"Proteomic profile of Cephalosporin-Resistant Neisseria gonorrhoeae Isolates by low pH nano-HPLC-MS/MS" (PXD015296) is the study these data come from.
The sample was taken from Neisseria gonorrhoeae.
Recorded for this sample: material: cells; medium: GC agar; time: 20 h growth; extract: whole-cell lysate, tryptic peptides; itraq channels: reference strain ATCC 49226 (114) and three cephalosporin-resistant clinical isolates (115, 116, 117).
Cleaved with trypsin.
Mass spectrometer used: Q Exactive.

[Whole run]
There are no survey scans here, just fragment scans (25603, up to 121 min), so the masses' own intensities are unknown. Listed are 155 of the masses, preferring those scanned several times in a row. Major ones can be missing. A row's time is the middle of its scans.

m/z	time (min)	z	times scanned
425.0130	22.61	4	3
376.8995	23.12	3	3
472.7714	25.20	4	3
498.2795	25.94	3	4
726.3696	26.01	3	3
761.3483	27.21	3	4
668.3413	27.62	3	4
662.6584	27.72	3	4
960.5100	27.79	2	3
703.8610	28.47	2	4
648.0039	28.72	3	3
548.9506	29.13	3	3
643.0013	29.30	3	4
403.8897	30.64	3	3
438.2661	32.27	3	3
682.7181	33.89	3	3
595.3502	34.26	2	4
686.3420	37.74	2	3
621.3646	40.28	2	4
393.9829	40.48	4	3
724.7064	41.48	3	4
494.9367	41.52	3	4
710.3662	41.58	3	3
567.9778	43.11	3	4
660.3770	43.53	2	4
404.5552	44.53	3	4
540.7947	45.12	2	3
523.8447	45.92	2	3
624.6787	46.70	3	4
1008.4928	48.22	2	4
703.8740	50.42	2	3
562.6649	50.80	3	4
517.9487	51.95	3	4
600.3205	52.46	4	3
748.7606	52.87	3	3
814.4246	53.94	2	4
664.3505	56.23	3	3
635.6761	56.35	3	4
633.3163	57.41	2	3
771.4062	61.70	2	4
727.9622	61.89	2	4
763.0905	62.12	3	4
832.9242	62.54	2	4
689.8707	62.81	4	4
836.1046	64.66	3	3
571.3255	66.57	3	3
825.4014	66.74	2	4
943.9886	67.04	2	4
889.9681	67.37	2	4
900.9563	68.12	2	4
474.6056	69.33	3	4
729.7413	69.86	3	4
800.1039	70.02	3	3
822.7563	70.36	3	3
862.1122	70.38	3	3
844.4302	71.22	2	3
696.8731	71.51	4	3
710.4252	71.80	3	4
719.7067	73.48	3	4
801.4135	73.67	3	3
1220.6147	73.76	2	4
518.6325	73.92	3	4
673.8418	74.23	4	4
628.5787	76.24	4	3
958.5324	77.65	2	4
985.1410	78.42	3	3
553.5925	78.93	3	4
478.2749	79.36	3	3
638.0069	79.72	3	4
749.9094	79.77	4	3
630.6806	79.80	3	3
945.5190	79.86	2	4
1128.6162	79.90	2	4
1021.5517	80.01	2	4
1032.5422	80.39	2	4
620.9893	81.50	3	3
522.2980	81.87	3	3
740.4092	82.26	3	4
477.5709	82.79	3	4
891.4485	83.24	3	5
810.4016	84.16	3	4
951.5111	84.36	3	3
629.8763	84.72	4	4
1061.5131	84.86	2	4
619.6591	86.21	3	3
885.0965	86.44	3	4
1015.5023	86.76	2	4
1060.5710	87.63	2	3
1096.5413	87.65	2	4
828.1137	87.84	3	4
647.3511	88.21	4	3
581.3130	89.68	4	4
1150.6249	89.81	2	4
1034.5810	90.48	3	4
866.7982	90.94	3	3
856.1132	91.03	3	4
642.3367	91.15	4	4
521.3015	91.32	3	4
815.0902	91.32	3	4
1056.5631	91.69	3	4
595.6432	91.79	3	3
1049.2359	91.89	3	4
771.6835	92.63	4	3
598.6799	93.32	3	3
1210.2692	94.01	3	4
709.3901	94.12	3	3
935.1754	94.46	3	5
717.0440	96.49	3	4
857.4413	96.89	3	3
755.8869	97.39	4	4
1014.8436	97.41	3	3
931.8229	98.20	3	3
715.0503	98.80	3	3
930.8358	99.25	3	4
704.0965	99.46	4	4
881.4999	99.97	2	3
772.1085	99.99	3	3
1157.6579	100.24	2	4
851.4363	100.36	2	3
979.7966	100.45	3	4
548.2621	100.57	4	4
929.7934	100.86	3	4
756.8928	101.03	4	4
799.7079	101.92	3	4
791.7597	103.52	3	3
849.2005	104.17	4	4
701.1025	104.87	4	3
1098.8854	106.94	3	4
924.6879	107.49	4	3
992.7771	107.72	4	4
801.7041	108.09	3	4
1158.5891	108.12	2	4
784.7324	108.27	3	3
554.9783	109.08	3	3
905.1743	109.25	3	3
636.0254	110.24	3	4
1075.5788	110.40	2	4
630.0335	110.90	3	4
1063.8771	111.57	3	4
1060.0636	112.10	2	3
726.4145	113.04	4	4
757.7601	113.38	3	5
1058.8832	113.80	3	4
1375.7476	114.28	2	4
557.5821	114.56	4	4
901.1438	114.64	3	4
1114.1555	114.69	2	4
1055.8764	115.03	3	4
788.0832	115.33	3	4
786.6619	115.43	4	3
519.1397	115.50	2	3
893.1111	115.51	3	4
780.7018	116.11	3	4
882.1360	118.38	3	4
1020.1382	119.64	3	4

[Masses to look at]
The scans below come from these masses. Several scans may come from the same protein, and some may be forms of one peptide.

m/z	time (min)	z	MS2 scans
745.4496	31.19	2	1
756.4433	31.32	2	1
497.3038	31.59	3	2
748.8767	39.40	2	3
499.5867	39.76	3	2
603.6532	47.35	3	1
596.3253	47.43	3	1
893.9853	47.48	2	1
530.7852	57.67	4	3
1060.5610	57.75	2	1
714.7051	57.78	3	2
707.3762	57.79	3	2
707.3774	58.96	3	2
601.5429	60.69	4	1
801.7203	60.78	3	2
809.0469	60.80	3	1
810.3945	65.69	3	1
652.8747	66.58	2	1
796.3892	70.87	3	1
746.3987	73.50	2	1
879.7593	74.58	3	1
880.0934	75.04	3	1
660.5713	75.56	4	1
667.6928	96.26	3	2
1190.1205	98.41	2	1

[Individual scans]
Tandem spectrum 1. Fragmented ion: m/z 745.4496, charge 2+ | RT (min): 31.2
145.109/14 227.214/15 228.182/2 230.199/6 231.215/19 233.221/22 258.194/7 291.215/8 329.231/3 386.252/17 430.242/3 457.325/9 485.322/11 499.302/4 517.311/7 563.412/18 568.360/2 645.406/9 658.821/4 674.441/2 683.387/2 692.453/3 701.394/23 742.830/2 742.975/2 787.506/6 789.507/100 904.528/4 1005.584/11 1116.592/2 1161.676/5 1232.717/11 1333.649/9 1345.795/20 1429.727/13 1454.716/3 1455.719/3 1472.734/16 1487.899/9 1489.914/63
Proposed sequence: [+144.1021]-LAGVTDPEK[+144.1021]K[+144.1021]
Match confidence: 0.99
Fragment matches: 145.11 is cleaved tag | 230.20 is a1 | 258.19 is b1 | 291.22 is y1 | 329.23 is b2 | 386.25 is b3 | 457.33 is a4 | 485.32 is b4 | 499.30 is int. PEK[+144.1021] | 563.41 is y2 | 568.36 is b5-H2O | 674.44 is y3-H2O | 683.39 is b6-H2O | 692.45 is y3 | 701.39 is b6 | 789.51 is y4 | 904.53 is y5 | 1005.58 is y6 | 1161.68 is y8 | 1232.72 is y9

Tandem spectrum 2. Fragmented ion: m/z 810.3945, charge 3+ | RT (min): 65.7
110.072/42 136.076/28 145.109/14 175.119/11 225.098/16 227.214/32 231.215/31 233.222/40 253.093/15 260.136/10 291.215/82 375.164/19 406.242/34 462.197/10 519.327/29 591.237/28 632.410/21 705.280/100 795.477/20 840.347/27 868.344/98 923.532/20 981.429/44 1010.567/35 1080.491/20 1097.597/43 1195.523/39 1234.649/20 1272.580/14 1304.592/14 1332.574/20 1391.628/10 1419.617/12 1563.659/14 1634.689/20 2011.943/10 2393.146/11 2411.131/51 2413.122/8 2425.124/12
Proposed sequence: [+144.1021]-DDSENYLVDHSSGAYLIDK[+144.1021]
Match confidence: 0.99
Fragment matches: 110.07 is immonium H | 136.08 is immonium Y | 145.11 is cleaved tag | 225.10 is int. HS | 253.09 is int. DH | 260.14 is b1 | 291.22 is y1 | 375.16 is b2 | 406.24 is y2 | 462.20 is b3 | 519.33 is y3 | 591.24 is b4 | 632.41 is y4 | 705.28 is b5 | 795.48 is y5 | 840.35 is a6 | 868.34 is b6 | 923.53 is y7 | 981.43 is b7 | 1010.57 is y8 | 1080.49 is b8 | 1097.60 is y9 | 1195.52 is b9 | 1234.65 is y10 | 1304.59 is a10 | 1332.57 is b10 | 1391.63 is a11 | 1419.62 is b11 | 1563.66 is b13

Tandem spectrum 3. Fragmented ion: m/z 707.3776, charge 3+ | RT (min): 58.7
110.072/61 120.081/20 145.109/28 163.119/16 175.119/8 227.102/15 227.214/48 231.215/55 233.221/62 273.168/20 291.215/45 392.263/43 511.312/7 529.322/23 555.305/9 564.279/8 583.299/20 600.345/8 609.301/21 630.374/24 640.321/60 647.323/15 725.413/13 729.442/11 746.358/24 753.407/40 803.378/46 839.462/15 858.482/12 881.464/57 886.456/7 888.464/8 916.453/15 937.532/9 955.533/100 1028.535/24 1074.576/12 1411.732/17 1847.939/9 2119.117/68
Proposed sequence: [+144.1021]-QFYGIQFHPEVTHTK[+144.1021]
Match confidence: 0.99
Fragment matches: 110.07 is immonium H | 120.08 is immonium F | 145.11 is cleaved tag | 227.10 is int. PE | 273.17 is b1 | 291.22 is y1 | 392.26 is y2 | 511.31 is y3-H2O | 529.32 is y3 | 555.31 is a3 | 564.28 is int. PEVTH | 583.30 is b3 | 630.37 is y4 | 640.32 is b4 | 725.41 is a5 | 729.44 is y5 | 753.41 is b5 | 858.48 is y6 | 881.46 is b6 | 937.53 is y7-H2O | 955.53 is y7 | 1028.54 is b7 | 1074.58 is y8-H2O

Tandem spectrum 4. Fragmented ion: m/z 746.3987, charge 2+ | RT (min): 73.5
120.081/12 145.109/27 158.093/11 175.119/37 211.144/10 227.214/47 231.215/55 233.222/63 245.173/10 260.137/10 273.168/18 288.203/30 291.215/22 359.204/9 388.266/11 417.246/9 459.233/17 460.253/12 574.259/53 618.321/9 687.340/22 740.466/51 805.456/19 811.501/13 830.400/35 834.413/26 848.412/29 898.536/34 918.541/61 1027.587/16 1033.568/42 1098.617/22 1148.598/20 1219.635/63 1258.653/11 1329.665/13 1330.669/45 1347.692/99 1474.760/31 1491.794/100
Proposed sequence: [+144.1021]-QADDIFIQELR
Match confidence: 0.99
Fragment matches: 120.08 is immonium F | 145.11 is cleaved tag | 158.09 is y1-NH3 | 175.12 is y1 | 245.17 is a1 | 273.17 is b1 | 288.20 is y2 | 417.25 is y3 | 459.23 is b3 | 574.26 is b4 | 687.34 is b5 | 805.46 is y6 | 834.41 is b6 | 918.54 is y7 | 1033.57 is y8 | 1148.60 is y9 | 1219.64 is y10 | 1491.79 is precursor

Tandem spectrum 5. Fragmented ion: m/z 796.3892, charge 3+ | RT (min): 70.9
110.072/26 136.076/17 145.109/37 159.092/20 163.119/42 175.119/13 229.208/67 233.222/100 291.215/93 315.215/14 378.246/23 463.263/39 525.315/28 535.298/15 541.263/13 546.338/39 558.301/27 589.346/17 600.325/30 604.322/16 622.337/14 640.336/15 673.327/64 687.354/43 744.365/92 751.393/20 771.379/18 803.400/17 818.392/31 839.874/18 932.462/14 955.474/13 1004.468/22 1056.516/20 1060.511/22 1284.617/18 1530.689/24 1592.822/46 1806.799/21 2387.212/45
Proposed sequence: [+144.1021]-GIQDDAPNTLDVWMSHGDK[+144.1021]
Match confidence: 0.99
Fragment matches: 110.07 is immonium H | 145.11 is cleaved tag | 159.09 is immonium W | 291.22 is y1 | 315.22 is b2 | 463.26 is y3 | 541.26 is int. PNTLD | 558.30 is b4 | 600.33 is y4 | 673.33 is b5 | 687.35 is y5 | 744.37 is b6 | 818.39 is y6 | 1004.47 is y7 | 1056.52 is b9 | 1284.62 is b11

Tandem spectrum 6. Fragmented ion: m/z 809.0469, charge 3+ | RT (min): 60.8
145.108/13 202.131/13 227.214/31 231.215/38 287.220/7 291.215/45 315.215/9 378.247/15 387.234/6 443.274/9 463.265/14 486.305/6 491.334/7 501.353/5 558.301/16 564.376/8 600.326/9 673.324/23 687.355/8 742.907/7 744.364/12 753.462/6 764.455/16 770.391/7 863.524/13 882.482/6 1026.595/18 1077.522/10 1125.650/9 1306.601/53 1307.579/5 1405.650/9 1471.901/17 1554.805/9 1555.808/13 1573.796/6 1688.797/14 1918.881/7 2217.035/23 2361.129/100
Relative to scan 5, this peptide measures about 37.97 Da heavier. The peaks in common include that scan's b2, b4, b5, b6, y1, y3, y4 and y5.
Proposed sequence: [+144.1021]-GIQDDAPNTLDVWM[+15.9949]SHGDK[+144.1021], carrying a sodium ion in place of a proton (+21.982 Da) at an undetermined site
Match confidence: 0.85
Fragment matches: 145.11 is cleaved tag | 202.13 is b1 | 287.22 is a2 | 291.22 is y1 | 315.22 is b2 | 443.27 is b3 | 463.27 is y3 | 558.30 is b4 | 600.33 is y4 | 673.32 is b5 | 687.36 is y5 | 744.36 is b6 | 770.39 is y6-CH4SO | 1306.60 is b11

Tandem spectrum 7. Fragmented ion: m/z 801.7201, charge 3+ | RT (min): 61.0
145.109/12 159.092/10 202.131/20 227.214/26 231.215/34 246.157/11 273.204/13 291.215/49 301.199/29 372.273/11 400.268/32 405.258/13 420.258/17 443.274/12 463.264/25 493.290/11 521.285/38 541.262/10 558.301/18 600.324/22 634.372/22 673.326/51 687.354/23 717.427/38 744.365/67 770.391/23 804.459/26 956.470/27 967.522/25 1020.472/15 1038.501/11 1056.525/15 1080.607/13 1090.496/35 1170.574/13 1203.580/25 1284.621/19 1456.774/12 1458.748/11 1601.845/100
Compared with scan 5, this peptide measures about 15.99 Da heavier. The peaks in common include scan 5's b4, b5, b6, b11, y1, y3, y4 and y5. Shifted by that mass: scan 5's y7 to 1020.47.
Proposed sequence: [+144.1021]-GIQDDAPNTLDVWM[+15.9949]SHGDK[+144.1021]
Match confidence: 0.98
Fragment matches: 145.11 is cleaved tag | 159.09 is immonium W | 202.13 is b1 | 273.20 is y1-H2O | 291.22 is y1 | 443.27 is b3 | 463.26 is y3 | 541.26 is int. PNTLD | 558.30 is b4 | 600.32 is y4 | 673.33 is b5 | 687.35 is y5 | 744.37 is b6 | 770.39 is y6-CH4SO | 956.47 is y7-CH4SO | 1020.47 is y7 | 1038.50 is b9-H2O | 1170.57 is y9-CH4SO | 1284.62 is b11
Likely also present: [+144.1021]-TFQLYSPTVEK[+144.1021], charge 2, m/z 800.94; its peaks: 420.26 is y2 | 521.29 is b3 | 634.37 is b4 | 717.43 is y5 | 804.46 is y6 | 967.52 is y7 | 1080.61 is y8

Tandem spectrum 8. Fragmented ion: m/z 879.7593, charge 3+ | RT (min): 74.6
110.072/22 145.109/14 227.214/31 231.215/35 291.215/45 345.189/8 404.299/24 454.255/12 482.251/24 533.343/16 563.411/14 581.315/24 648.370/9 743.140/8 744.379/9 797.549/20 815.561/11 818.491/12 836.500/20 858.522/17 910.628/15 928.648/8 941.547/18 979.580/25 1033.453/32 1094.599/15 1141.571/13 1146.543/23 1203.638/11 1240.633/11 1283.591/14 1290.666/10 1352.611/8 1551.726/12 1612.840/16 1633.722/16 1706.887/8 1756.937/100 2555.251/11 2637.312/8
Proposed sequence: [+144.1021]-EAHVYC[+57.0215]ELHSFDM[+15.9949]PLDEIK[+144.1021]
Match confidence: 0.99
Fragment matches: 110.07 is immonium H | 145.11 is cleaved tag | 291.22 is y1 | 345.19 is b2 | 404.30 is y2 | 454.26 is a3 | 482.25 is b3 | 533.34 is y3 | 581.32 is b4 | 648.37 is y4 | 744.38 is b5 | 941.55 is y7-CH4SO | 1033.45 is b7 | 1146.54 is b8 | 1203.64 is y9-CH4SO | 1283.59 is b9 | 1290.67 is y10-CH4SO | 1352.61 is b10-H2O

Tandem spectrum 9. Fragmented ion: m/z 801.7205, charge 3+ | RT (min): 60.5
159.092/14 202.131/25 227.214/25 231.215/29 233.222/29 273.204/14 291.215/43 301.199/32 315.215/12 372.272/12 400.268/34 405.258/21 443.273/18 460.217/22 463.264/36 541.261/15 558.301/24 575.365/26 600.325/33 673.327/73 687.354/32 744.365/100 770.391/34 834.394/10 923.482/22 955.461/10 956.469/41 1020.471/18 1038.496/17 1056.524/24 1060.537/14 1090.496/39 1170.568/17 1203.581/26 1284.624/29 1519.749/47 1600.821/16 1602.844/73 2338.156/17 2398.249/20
Same precursor as scan 7. The peaks in common include that scan's b5, b6, b11, y1, y3, y4, y5 and y7.
Proposed sequence: [+144.1021]-GIQDDAPNTLDVWM[+15.9949]SHGDK[+144.1021]
Match confidence: 0.99
Fragment matches: 159.09 is immonium W | 202.13 is b1 | 273.20 is y1-H2O | 291.22 is y1 | 315.22 is b2 | 443.27 is b3 | 463.26 is y3 | 541.26 is int. PNTLD | 558.30 is b4 | 600.33 is y4 | 673.33 is b5 | 687.35 is y5 | 744.37 is b6 | 770.39 is y6-CH4SO | 834.39 is y6 | 955.46 is b8 | 956.47 is y7-CH4SO | 1020.47 is y7 | 1038.50 is b9-H2O | 1170.57 is y9-CH4SO | 1284.62 is b11

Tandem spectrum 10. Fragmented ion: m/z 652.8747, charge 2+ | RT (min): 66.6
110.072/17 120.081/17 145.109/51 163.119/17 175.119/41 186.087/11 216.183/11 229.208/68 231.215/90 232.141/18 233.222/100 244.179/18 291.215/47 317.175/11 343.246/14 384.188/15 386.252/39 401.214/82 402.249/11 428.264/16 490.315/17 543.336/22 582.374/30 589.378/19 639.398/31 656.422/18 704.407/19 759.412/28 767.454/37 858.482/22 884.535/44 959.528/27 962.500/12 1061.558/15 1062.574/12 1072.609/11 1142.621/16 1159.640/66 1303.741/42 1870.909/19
Proposed sequence: [+144.1021]-VVFVSIDPER
Match confidence: 0.90
Fragment matches: 120.08 is immonium F | 145.11 is cleaved tag | 175.12 is y1 | 216.18 is a1 | 244.18 is b1 | 343.25 is b2 | 384.19 is y3-NH3 | 401.21 is y3 | 490.32 is b3 | 589.38 is b4 | 962.50 is y8 | 1061.56 is y9

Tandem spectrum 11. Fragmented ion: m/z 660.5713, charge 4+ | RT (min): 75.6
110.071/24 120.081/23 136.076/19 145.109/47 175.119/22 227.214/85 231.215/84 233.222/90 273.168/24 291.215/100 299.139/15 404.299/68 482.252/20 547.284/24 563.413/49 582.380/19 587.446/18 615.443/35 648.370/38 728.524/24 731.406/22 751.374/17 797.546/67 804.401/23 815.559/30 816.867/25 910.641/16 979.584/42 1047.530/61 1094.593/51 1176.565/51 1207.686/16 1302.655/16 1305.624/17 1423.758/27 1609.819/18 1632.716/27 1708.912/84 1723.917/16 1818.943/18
Proposed sequence: [+144.1021]-EAHVYC[+57.0215]ELHSFDM[+15.9949]PLDEIK[+144.1021] isolated at M+2
Match confidence: 0.80
Fragment matches: 110.07 is immonium H | 120.08 is immonium F | 136.08 is immonium Y | 145.11 is cleaved tag | 291.22 is y1 | 404.30 is y2 | 482.25 is b3 | 648.37 is y4 | 816.87 is b12++ | 1632.72 is b12

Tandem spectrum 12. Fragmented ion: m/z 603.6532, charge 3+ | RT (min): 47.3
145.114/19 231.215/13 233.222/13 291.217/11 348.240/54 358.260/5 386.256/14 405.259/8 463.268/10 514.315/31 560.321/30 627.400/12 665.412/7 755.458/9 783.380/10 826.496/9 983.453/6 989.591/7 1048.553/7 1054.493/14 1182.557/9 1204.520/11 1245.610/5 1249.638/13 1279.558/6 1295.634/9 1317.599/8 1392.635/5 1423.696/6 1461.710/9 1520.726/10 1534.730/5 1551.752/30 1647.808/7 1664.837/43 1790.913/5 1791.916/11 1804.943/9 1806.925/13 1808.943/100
Proposed sequence: [+144.1021]-LGAQLQAAESNPDGK[+144.1021] with a sodium ion in place of a proton (+21.982 Da) (unlocalised)
Match confidence: 0.90
Fragment matches: 291.22 is y1 | 348.24 is y2 | 358.26 is a3 | 386.26 is b3 | 463.27 is y3 | 514.32 is b4 | 560.32 is y4 | 627.40 is b5 | 755.46 is b6 | 826.50 is b7 | 983.45 is y8 | 1048.55 is b9 | 1054.49 is y9 | 1182.56 is y10 | 1249.64 is b11 | 1295.63 is y11 | 1423.70 is y12 | 1461.71 is b13 | 1534.73 is y14-NH3 | 1551.75 is y14 | 1808.94 is precursor

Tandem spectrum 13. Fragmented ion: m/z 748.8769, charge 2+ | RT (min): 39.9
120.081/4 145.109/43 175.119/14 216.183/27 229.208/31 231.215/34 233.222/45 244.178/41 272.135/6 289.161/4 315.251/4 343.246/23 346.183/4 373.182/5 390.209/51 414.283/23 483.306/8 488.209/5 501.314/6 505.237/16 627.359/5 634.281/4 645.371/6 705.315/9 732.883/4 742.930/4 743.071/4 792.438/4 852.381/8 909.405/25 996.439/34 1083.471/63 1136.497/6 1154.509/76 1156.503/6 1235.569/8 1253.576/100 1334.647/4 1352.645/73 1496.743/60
Proposed sequence: [+144.1021]-VVASSGFAEDTNR
Match confidence: 0.99
Fragment matches: 120.08 is immonium F | 145.11 is cleaved tag | 175.12 is y1 | 216.18 is a1 | 244.18 is b1 | 272.14 is y2-NH3 | 289.16 is y2 | 315.25 is a2 | 343.25 is b2 | 373.18 is y3-NH3 | 390.21 is y3 | 414.28 is b3 | 483.31 is b4-H2O | 488.21 is y4-NH3 | 501.31 is b4 | 505.24 is y4 | 627.36 is b6-H2O | 634.28 is y5 | 645.37 is b6 | 705.32 is y6 | 792.44 is b7 | 852.38 is y7 | 909.41 is y8 | 996.44 is y9 | 1083.47 is y10 | 1136.50 is y11-H2O | 1154.51 is y11 | 1235.57 is y12-H2O | 1253.58 is y12 | 1496.74 is precursor

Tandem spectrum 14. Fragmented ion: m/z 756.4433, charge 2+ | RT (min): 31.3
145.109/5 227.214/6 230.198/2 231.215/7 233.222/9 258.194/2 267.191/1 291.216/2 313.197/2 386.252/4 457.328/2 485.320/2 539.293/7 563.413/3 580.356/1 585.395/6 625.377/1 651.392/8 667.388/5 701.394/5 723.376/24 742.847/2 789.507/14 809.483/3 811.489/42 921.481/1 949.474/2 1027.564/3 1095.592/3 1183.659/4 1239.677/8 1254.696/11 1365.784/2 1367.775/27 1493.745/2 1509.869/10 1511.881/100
Relative to scan 1, this peptide measures about 21.99 Da heavier. The peaks in common include that scan's b1, b3, b4, y1, y2 and y4. Moved by the same mass: scan 1's b6 to 723.38, y6 to 1027.56, y8 to 1183.66, y9 to 1254.70.
Proposed sequence: [+144.1021]-LAGVTDPEK[+144.1021]K[+144.1021] and a sodium ion in place of a proton (+21.982 Da), position not fixed by the fragments
Match confidence: 0.90
Fragment matches: 145.11 is cleaved tag | 230.20 is a1 | 258.19 is b1 | 291.22 is y1 | 386.25 is b3 | 457.33 is a4 | 485.32 is b4 | 563.41 is y2 | 723.38 is b6 | 789.51 is y4 | 921.48 is a8 | 949.47 is b8 | 1027.56 is y6 | 1183.66 is y8 | 1254.70 is y9 | 1511.88 is precursor

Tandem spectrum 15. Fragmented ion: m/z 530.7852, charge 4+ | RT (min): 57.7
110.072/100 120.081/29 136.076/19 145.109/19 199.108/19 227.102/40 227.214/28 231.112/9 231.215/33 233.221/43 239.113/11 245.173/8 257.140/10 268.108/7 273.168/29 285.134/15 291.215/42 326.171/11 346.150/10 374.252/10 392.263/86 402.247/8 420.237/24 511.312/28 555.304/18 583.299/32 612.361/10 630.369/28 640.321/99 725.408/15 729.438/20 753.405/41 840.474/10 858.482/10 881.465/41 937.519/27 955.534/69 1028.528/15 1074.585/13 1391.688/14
The same neutral mass as scan 3, in a different charge state. The peaks in common include scan 3's b6, b7, y1, y2, y4, y5, y6 and y7.
Proposed sequence: [+144.1021]-QFYGIQFHPEVTHTK[+144.1021]
Match confidence: 0.99
Fragment matches: 110.07 is immonium H | 120.08 is immonium F | 136.08 is immonium Y | 145.11 is cleaved tag | 199.11 is int. PE-CO | 227.10 is int. PE | 239.11 is int. TH | 245.17 is a1 | 257.14 is int. FH-CO | 273.17 is b1 | 285.13 is int. FH | 291.22 is y1 | 326.17 is int. PEV | 374.25 is y2-H2O | 392.26 is y2 | 420.24 is b2 | 511.31 is y3-H2O | 555.30 is a3 | 583.30 is b3 | 612.36 is y4-H2O | 630.37 is y4 | 640.32 is b4 | 725.41 is a5 | 729.44 is y5 | 753.41 is b5 | 840.47 is y6-H2O | 858.48 is y6 | 881.47 is b6 | 937.52 is y7-H2O | 955.53 is y7 | 1028.53 is b7 | 1074.59 is y8-H2O | 1391.69 is b10

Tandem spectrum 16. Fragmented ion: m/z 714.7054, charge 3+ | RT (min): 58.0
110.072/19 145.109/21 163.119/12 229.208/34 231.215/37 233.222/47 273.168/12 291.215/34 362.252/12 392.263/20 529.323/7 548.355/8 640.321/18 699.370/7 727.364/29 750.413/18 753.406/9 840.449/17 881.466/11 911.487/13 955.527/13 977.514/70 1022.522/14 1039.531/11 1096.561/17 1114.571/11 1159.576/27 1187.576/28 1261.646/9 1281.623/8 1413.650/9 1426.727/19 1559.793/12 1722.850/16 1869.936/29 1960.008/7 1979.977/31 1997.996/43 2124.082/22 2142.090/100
Compared with scan 15, the neutral mass is about 21.98 Da heavier. Shared peaks include scan 15's b1, b4, b5, b6, y1 and y2. Moved by the same mass: that scan's b10 to 1413.65, y7 to 977.51.
Proposed sequence: [+144.1021]-QFYGIQFHPEVTHTK[+144.1021] with a sodium ion in place of a proton (+21.982 Da); the site is not settled
Match confidence: 0.90
Fragment matches: 110.07 is immonium H | 145.11 is cleaved tag | 273.17 is b1 | 291.22 is y1 | 392.26 is y2 | 529.32 is y3 | 640.32 is b4 | 753.41 is b5 | 881.47 is b6 | 977.51 is y7 | 1096.56 is y8-H2O | 1114.57 is y8 | 1261.65 is y9 | 1413.65 is b10 | 1559.79 is y12 | 1722.85 is y13 | 1869.94 is y14 | 2142.09 is precursor

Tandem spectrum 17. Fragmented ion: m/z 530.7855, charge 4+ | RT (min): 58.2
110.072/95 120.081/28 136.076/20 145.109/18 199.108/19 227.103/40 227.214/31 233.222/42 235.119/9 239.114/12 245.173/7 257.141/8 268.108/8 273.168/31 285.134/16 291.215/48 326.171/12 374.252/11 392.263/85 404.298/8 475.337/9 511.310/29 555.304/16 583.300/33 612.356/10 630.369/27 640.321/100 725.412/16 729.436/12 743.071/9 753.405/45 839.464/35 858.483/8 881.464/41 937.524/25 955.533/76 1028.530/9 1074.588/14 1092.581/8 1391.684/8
Same precursor as scan 15. Recurring here: that scan's b7, b10, y1, y2, y4, y5, y6 and y7.
Proposed sequence: [+144.1021]-QFYGIQFHPEVTHTK[+144.1021]
Match confidence: 0.99
Fragment matches: 110.07 is immonium H | 120.08 is immonium F | 136.08 is immonium Y | 145.11 is cleaved tag | 199.11 is int. PE-CO | 227.10 is int. PE | 235.12 is int. HP | 239.11 is int. TH | 245.17 is a1 | 257.14 is int. FH-CO | 273.17 is b1 | 285.13 is int. FH | 291.22 is y1 | 326.17 is int. PEV | 374.25 is y2-H2O | 392.26 is y2 | 511.31 is y3-H2O | 555.30 is a3 | 583.30 is b3 | 612.36 is y4-H2O | 630.37 is y4 | 640.32 is b4 | 725.41 is a5 | 729.44 is y5 | 753.41 is b5 | 858.48 is y6 | 881.46 is b6 | 937.52 is y7-H2O | 955.53 is y7 | 1028.53 is b7 | 1074.59 is y8-H2O | 1391.68 is b10

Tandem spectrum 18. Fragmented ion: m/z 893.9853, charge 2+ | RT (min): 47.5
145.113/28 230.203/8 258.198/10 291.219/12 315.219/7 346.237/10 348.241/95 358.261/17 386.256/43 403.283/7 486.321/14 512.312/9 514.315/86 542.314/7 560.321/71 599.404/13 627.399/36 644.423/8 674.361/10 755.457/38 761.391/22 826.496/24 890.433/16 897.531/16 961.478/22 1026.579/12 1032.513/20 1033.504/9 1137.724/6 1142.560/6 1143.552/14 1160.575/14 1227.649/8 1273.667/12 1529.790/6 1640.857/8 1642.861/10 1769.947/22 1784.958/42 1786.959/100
Against scan 12, this peptide measures about 21.98 Da lighter. The peaks in common include that scan's b3, b4, b5, b6, b7, y1, y2 and y4. Moved by the same mass: scan 12's b9 to 1026.58, b11 to 1227.65, y8 to 961.48, y9 to 1032.51, y10 to 1160.58.
Proposed sequence: [+144.1021]-LGAQLQAAESNPDGK[+144.1021]
Match confidence: 0.90
Fragment matches: 230.20 is a1 | 258.20 is b1 | 291.22 is y1 | 315.22 is b2 | 348.24 is y2 | 358.26 is a3 | 386.26 is b3 | 486.32 is a4 | 514.32 is b4 | 542.31 is y4-H2O | 560.32 is y4 | 599.40 is a5 | 627.40 is b5 | 674.36 is y5 | 755.46 is b6 | 761.39 is y6 | 826.50 is b7 | 890.43 is y7 | 897.53 is b8 | 961.48 is y8 | 1026.58 is b9 | 1032.51 is y9 | 1142.56 is y10-H2O | 1143.55 is y10-NH3 | 1160.58 is y10 | 1227.65 is b11 | 1273.67 is y11 | 1529.79 is y14 | 1786.96 is precursor

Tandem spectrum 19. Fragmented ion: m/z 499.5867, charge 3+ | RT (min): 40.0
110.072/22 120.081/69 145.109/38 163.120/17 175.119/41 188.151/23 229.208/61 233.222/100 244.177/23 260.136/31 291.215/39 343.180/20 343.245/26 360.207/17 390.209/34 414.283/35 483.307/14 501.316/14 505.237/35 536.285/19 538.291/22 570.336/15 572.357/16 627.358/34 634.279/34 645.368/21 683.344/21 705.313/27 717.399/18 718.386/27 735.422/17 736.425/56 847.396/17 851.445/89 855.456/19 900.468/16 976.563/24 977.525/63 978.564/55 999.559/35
The same neutral mass as scan 13, at another charge and at about the same time. The peaks in common include scan 13's b3, b4, b6, y1, y3, y4, y5 and y6.
Proposed sequence: [+144.1021]-VVASSGFAEDTNR
Match confidence: 0.99
Fragment matches: 120.08 is immonium F | 145.11 is cleaved tag | 175.12 is y1 | 244.18 is b1 | 343.25 is b2 | 390.21 is y3 | 414.28 is b3 | 483.31 is b4-H2O | 501.32 is b4 | 505.24 is y4 | 570.34 is b5-H2O | 627.36 is b6-H2O | 634.28 is y5 | 645.37 is b6 | 705.31 is y6

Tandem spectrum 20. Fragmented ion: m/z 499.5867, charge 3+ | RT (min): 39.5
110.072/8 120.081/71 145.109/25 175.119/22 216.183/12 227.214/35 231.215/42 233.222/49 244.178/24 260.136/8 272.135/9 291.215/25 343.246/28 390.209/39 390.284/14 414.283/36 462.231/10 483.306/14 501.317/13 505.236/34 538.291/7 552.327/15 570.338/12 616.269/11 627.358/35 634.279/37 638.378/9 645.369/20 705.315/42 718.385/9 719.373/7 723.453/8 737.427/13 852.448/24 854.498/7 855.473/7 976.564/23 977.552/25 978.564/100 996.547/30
Same precursor as scan 19. The peaks in common include scan 19's b3, b4, b6, y1, y3, y4, y5 and y6.
Proposed sequence: [+144.1021]-VVASSGFAEDTNR
Match confidence: 0.99
Fragment matches: 120.08 is immonium F | 145.11 is cleaved tag | 175.12 is y1 | 216.18 is a1 | 244.18 is b1 | 272.14 is y2-NH3 | 343.25 is b2 | 390.21 is y3 | 414.28 is b3 | 483.31 is b4-H2O | 501.32 is b4 | 505.24 is y4 | 570.34 is b5-H2O | 616.27 is y5-H2O | 627.36 is b6-H2O | 634.28 is y5 | 645.37 is b6 | 705.32 is y6

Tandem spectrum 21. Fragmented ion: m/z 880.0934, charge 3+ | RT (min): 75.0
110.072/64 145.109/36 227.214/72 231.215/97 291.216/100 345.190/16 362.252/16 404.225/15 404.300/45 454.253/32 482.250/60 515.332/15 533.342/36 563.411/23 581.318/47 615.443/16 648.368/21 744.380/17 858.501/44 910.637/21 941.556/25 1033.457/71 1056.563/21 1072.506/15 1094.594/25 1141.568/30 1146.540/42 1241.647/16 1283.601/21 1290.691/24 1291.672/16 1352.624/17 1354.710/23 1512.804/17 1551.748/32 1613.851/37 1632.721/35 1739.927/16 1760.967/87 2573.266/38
Proposed sequence: [+144.1021]-EAHVYC[+57.0215]ELHSFDM[+15.9949]PLDEIK[+144.1021] isolated at M+1
Match confidence: 0.99
Fragment matches: 110.07 is immonium H | 145.11 is cleaved tag | 291.22 is y1 | 345.19 is b2 | 404.30 is y2 | 454.25 is a3 | 482.25 is b3 | 515.33 is y3-H2O | 533.34 is y3 | 581.32 is b4 | 648.37 is y4 | 744.38 is b5 | 858.50 is y6 | 1033.46 is b7 | 1146.54 is b8 | 1283.60 is b9 | 1352.62 is b10-H2O | 1632.72 is b12

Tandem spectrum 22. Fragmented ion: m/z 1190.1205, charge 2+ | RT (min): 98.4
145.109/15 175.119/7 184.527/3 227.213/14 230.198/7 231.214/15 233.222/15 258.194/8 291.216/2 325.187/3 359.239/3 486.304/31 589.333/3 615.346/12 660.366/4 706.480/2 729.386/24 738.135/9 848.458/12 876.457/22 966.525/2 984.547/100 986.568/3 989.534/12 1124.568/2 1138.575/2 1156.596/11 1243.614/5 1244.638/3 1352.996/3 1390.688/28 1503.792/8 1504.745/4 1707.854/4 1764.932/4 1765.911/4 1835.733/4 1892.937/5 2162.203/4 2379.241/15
Proposed sequence: [+144.1021]-ILDEGGFIFSGDPVQATEALR
Match confidence: 0.99
Fragment matches: 145.11 is cleaved tag | 175.12 is y1 | 230.20 is a1 | 258.19 is b1 | 325.19 is int. PVQ | 359.24 is y3 | 486.30 is b3 | 589.33 is y5 | 615.35 is b4 | 660.37 is y6 | 729.39 is b6 | 848.46 is a7 | 876.46 is b7 | 966.53 is y9-H2O | 984.55 is y9 | 989.53 is b8 | 1138.58 is y11-H2O | 1156.60 is y11 | 1243.61 is y12 | 1390.69 is y13 | 1503.79 is y14 | 1707.85 is y16 | 2379.24 is precursor

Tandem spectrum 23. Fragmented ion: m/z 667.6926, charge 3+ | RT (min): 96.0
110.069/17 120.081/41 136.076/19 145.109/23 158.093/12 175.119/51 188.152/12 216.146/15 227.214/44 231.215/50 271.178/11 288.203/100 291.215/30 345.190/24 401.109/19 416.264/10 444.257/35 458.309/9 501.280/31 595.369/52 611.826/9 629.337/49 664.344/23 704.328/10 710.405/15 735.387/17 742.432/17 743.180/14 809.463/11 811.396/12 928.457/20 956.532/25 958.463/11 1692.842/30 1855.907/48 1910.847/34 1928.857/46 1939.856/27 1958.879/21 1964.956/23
Proposed sequence: [+144.1021]-AIGDQLTCVFVDHGLLR
Match confidence: 0.95
Fragment matches: 120.08 is immonium F | 145.11 is cleaved tag | 158.09 is y1-NH3 | 175.12 is y1 | 188.15 is a1 | 216.15 is b1 | 271.18 is y2-NH3 | 288.20 is y2 | 458.31 is y4 | 501.28 is b4 | 595.37 is y5 | 629.34 is b5 | 809.46 is y7 | 956.53 is y8

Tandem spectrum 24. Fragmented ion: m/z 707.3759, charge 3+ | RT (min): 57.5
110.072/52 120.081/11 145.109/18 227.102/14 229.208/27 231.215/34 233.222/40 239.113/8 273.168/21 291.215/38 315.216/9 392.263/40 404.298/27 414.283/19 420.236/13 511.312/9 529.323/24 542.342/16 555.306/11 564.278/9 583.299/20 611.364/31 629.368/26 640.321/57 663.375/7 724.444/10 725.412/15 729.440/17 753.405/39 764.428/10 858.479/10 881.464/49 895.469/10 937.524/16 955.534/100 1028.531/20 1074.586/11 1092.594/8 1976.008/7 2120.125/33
The same precursor as scan 3. Recurring here: that scan's b6, b7, y1, y2, y3, y5, y6 and y7.
Proposed sequence: [+144.1021]-QFYGIQFHPEVTHTK[+144.1021]
Match confidence: 0.99
Fragment matches: 110.07 is immonium H | 120.08 is immonium F | 145.11 is cleaved tag | 227.10 is int. PE | 239.11 is int. TH | 273.17 is b1 | 291.22 is y1 | 392.26 is y2 | 420.24 is b2 | 511.31 is y3-H2O | 529.32 is y3 | 555.31 is a3 | 564.28 is int. PEVTH | 583.30 is b3 | 640.32 is b4 | 725.41 is a5 | 729.44 is y5 | 753.41 is b5 | 858.48 is y6 | 881.46 is b6 | 937.52 is y7-H2O | 955.53 is y7 | 1028.53 is b7 | 1074.59 is y8-H2O | 1092.59 is y8 | 2120.13 is precursor
Likely also present: [+144.1021]-VAVQSLVGANQDTHAYHMTSGDIK[+144.1021], charge 4, m/z 708.37; its peaks: 315.22 is b2 | 404.30 is y2 | 414.28 is b3 | 542.34 is b4 | 663.38 is y5 | 764.43 is y6 | 895.47 is y7

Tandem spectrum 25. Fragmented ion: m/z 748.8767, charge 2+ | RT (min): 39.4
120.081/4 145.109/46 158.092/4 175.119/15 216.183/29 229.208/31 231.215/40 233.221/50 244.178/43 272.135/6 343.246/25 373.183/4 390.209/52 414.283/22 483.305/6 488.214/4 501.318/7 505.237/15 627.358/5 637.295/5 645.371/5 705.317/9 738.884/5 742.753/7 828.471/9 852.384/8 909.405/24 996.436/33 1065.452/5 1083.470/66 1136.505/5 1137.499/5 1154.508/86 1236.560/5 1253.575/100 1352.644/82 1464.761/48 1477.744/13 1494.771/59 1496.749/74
The same precursor as scan 13. The peaks in common include scan 13's y4, y6, y7, y8, y9, y10, y11 and y12.
Proposed sequence: [+144.1021]-VVASSGFAEDTNR
Match confidence: 0.99
Fragment matches: 120.08 is immonium F | 145.11 is cleaved tag | 158.09 is y1-NH3 | 175.12 is y1 | 216.18 is a1 | 244.18 is b1 | 272.14 is y2-NH3 | 343.25 is b2 | 373.18 is y3-NH3 | 390.21 is y3 | 414.28 is b3 | 483.31 is b4-H2O | 488.21 is y4-NH3 | 501.32 is b4 | 505.24 is y4 | 627.36 is b6-H2O | 645.37 is b6 | 705.32 is y6 | 852.38 is y7 | 909.41 is y8 | 996.44 is y9 | 1065.45 is y10-H2O | 1083.47 is y10 | 1136.51 is y11-H2O | 1137.50 is y11-H2O 13C | 1154.51 is y11 | 1236.56 is y12-NH3 | 1253.58 is y12 | 1496.75 is precursor

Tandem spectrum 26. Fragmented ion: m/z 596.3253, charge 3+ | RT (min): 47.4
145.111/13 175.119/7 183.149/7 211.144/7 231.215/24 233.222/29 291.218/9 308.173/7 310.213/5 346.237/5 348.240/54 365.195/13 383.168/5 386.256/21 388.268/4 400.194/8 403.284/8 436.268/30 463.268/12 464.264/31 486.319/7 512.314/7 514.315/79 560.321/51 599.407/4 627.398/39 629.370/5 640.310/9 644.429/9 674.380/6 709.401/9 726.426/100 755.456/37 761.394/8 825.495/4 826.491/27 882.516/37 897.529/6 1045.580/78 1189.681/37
Same neutral mass as scan 18, at another charge and at about the same time. Shared peaks include scan 18's b5, b6, b7, b8, y1, y2, y4 and y6.
Proposed sequence: [+144.1021]-LGAQLQAAESNPDGK[+144.1021]
Match confidence: 0.99
Fragment matches: 145.11 is cleaved tag | 291.22 is y1 | 348.24 is y2 | 386.26 is b3 | 463.27 is y3 | 486.32 is a4 | 514.32 is b4 | 560.32 is y4 | 599.41 is a5 | 627.40 is b5 | 755.46 is b6 | 761.39 is y6 | 826.49 is b7 | 897.53 is b8

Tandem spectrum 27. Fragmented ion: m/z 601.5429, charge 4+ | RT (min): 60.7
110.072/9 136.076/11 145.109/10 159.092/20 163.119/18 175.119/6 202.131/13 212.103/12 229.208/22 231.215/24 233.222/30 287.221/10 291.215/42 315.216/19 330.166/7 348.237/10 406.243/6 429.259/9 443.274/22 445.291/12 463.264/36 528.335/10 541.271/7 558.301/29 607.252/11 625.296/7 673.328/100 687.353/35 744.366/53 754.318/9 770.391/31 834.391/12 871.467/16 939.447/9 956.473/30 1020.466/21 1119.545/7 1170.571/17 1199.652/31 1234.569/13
The same neutral mass as scan 9, in a different charge state and at about the same time. Recurring here: scan 9's b4, b5, b6, y1, y3, y5, y6 and y7.
Proposed sequence: [+144.1021]-GIQDDAPNTLDVWM[+15.9949]SHGDK[+144.1021]
Match confidence: 0.99
Fragment matches: 110.07 is immonium H | 145.11 is cleaved tag | 159.09 is immonium W | 202.13 is b1 | 212.10 is int. PN | 287.22 is a2 | 291.22 is y1 | 315.22 is b2 | 330.17 is int. TLD | 406.24 is y2 | 443.27 is b3 | 463.26 is y3 | 541.27 is b4-NH3 | 558.30 is b4 | 673.33 is b5 | 687.35 is y5 | 744.37 is b6 | 770.39 is y6-CH4SO | 834.39 is y6 | 956.47 is y7-CH4SO | 1020.47 is y7 | 1119.55 is y8 | 1170.57 is y9-CH4SO | 1234.57 is y9

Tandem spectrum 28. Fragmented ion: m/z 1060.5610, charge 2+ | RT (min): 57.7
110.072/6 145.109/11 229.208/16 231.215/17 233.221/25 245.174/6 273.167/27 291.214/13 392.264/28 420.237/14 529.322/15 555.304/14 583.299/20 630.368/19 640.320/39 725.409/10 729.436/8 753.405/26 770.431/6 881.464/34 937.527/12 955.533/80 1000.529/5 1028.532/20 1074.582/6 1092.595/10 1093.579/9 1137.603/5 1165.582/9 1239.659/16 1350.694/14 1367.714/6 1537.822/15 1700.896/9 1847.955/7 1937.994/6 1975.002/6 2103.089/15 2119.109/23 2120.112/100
Same neutral mass as scan 24, in a different charge state and at about the same time. The peaks in common include that scan's b6, b7, y1, y2, y3, y5, y7 and y8.
Proposed sequence: [+144.1021]-QFYGIQFHPEVTHTK[+144.1021]
Match confidence: 0.99
Fragment matches: 110.07 is immonium H | 145.11 is cleaved tag | 245.17 is a1 | 273.17 is b1 | 291.21 is y1 | 392.26 is y2 | 420.24 is b2 | 529.32 is y3 | 555.30 is a3 | 583.30 is b3 | 630.37 is y4 | 640.32 is b4 | 725.41 is a5 | 729.44 is y5 | 753.41 is b5 | 881.46 is b6 | 937.53 is y7-H2O | 955.53 is y7 | 1028.53 is b7 | 1074.58 is y8-H2O | 1092.60 is y8 | 1137.60 is a8 | 1165.58 is b8 | 1239.66 is y9 | 1350.69 is y10-NH3 | 1367.71 is y10 | 1537.82 is y12 | 1700.90 is y13 | 1847.96 is y14 | 2120.11 is precursor

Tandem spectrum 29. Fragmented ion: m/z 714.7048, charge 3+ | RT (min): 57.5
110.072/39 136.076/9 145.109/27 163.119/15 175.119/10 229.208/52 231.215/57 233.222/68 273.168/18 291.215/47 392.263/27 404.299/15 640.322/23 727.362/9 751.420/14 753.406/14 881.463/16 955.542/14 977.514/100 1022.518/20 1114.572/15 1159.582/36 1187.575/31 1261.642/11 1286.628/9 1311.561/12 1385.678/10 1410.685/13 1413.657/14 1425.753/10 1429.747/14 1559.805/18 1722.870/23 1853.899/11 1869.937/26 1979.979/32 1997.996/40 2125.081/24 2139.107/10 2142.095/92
The same precursor as scan 16. Recurring here: that scan's y1, y2, y7, y8, y9, y12, y13 and y14.
Proposed sequence: [+144.1021]-QFYGIQFHPEVTHTK[+144.1021] with a sodium ion in place of a proton (+21.982 Da) (unlocalised)
Match confidence: 0.90
Fragment matches: 110.07 is immonium H | 136.08 is immonium Y | 145.11 is cleaved tag | 273.17 is b1 | 291.22 is y1 | 392.26 is y2 | 640.32 is b4 | 753.41 is b5 | 881.46 is b6 | 977.51 is y7 | 1114.57 is y8 | 1261.64 is y9 | 1385.68 is a10 | 1413.66 is b10 | 1559.81 is y12 | 1722.87 is y13 | 1869.94 is y14 | 2142.10 is precursor

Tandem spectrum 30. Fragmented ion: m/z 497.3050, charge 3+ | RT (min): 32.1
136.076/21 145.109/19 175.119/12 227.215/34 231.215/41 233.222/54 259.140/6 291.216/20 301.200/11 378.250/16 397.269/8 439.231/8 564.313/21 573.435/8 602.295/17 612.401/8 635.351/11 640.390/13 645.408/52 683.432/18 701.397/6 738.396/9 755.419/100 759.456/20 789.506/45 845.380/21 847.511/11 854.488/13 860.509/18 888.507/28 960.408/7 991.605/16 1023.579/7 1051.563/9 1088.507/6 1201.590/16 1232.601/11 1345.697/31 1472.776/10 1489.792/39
Same neutral mass as scan 1, in a different charge state. Recurring here: that scan's b6, y1 and y4.
Proposed sequence: [+144.1021]-LAGVTDPEK[+144.1021]K[+144.1021]
Match confidence: 0.60
Fragment matches: 145.11 is cleaved tag | 291.22 is y1 | 701.40 is b6 | 789.51 is y4
Likely also present: [+144.1021]-LK[+144.1021]DNEYYTR, charge 3, m/z 497.27; its peaks: 175.12 is y1 | 439.23 is y3 | 602.30 is y4 | 759.46 is b4 | 845.38 is y6 | 888.51 is b5 | 960.41 is y7 | 1051.56 is b6 | 1232.60 is y8

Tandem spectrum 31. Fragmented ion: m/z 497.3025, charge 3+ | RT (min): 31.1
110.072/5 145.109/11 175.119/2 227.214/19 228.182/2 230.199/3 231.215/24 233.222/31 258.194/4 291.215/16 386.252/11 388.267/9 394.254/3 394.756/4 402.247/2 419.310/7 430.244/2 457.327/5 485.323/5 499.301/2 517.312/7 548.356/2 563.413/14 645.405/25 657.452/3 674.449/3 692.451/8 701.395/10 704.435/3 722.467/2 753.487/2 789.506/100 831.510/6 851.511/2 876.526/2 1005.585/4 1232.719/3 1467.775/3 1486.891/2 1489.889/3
Same neutral mass as scan 1, at another charge and at about the same time. The peaks in common include scan 1's b4, b6, y1, y2, y3, y4, y6 and y9.
Proposed sequence: [+144.1021]-LAGVTDPEK[+144.1021]K[+144.1021]
Match confidence: 0.99
Fragment matches: 145.11 is cleaved tag | 230.20 is a1 | 258.19 is b1 | 291.22 is y1 | 386.25 is b3 | 402.25 is int. EK[+144.1021] | 457.33 is a4 | 485.32 is b4 | 499.30 is int. PEK[+144.1021] | 563.41 is y2 | 674.45 is y3-H2O | 692.45 is y3 | 701.40 is b6 | 789.51 is y4 | 1005.59 is y6 | 1232.72 is y9 | 1489.89 is precursor

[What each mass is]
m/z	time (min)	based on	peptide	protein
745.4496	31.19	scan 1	[+144.1021]-LAGVTDPEK[+144.1021]K[+144.1021]	guaA
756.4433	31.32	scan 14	[+144.1021]-LAGVTDPEK[+144.1021]K[+144.1021], carrying a sodium ion in place of a proton (+21.982 Da) at an undetermined site	guaA
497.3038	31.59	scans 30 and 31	[+144.1021]-LAGVTDPEK[+144.1021]K[+144.1021]	guaA
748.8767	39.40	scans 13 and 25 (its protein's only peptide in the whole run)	[+144.1021]-VVASSGFAEDTNR	ldcA (rests on one peptide)
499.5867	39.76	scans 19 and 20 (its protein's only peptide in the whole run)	[+144.1021]-VVASSGFAEDTNR	ldcA (rests on one peptide)
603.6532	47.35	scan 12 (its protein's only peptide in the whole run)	[+144.1021]-LGAQLQAAESNPDGK[+144.1021] with a sodium ion in place of a proton (+21.982 Da) (unlocalised)	clpB (rests on one peptide)
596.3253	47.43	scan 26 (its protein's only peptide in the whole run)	[+144.1021]-LGAQLQAAESNPDGK[+144.1021]	clpB (rests on one peptide)
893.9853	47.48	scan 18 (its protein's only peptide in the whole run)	[+144.1021]-LGAQLQAAESNPDGK[+144.1021]	clpB (rests on one peptide)
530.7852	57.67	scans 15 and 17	[+144.1021]-QFYGIQFHPEVTHTK[+144.1021]	guaA
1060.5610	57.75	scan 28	[+144.1021]-QFYGIQFHPEVTHTK[+144.1021]	guaA
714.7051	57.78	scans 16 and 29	[+144.1021]-QFYGIQFHPEVTHTK[+144.1021] and a sodium ion in place of a proton (+21.982 Da), position not fixed by the fragments	guaA
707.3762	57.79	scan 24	[+144.1021]-QFYGIQFHPEVTHTK[+144.1021]	guaA
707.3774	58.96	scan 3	[+144.1021]-QFYGIQFHPEVTHTK[+144.1021]	guaA
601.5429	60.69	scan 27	[+144.1021]-GIQDDAPNTLDVWM[+15.9949]SHGDK[+144.1021]	guaA
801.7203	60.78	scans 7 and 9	[+144.1021]-GIQDDAPNTLDVWM[+15.9949]SHGDK[+144.1021]	guaA
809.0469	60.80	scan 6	[+144.1021]-GIQDDAPNTLDVWM[+15.9949]SHGDK[+144.1021], carrying a sodium ion in place of a proton (+21.982 Da) at an undetermined site	guaA
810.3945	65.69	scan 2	[+144.1021]-DDSENYLVDHSSGAYLIDK[+144.1021]	ypmQ
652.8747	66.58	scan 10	[+144.1021]-VVFVSIDPER	ypmQ
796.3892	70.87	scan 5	[+144.1021]-GIQDDAPNTLDVWMSHGDK[+144.1021]	guaA
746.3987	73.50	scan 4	[+144.1021]-QADDIFIQELR	guaA
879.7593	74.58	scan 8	[+144.1021]-EAHVYC[+57.0215]ELHSFDM[+15.9949]PLDEIK[+144.1021]	guaA
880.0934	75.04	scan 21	[+144.1021]-EAHVYC[+57.0215]ELHSFDM[+15.9949]PLDEIK[+144.1021] isolated at M+1	guaA
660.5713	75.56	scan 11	[+144.1021]-EAHVYC[+57.0215]ELHSFDM[+15.9949]PLDEIK[+144.1021] isolated at M+2 (uncertain)	guaA, if the peptide is right
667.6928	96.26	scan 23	[+144.1021]-AIGDQLTCVFVDHGLLR	guaA
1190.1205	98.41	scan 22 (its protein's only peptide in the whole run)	[+144.1021]-ILDEGGFIFSGDPVQATEALR	Inner membrane protein (A0AAX2C3K8) (rests on one peptide)

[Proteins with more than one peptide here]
- Scans 1, 3, 4, 5, 6, 7, 8, 9, 14, 15, 16, 17, 21, 23, 24, 27, 28, 29 and 31: 6 peptides of GMP synthase [glutamine-hydrolyzing] (guaA, Q5F4X9). These scans cover residues 25-43, 118-136, 164-178, 240-256, 288-297 and 416-426 of its 521 residues. Scans 11 and 30 may belong here too.
- Scans 2 and 10: 2 peptides of Lipoprotein (ypmQ, A0A1D3FP73). These scans cover residues 119-128 and 174-192 of its 217 residues.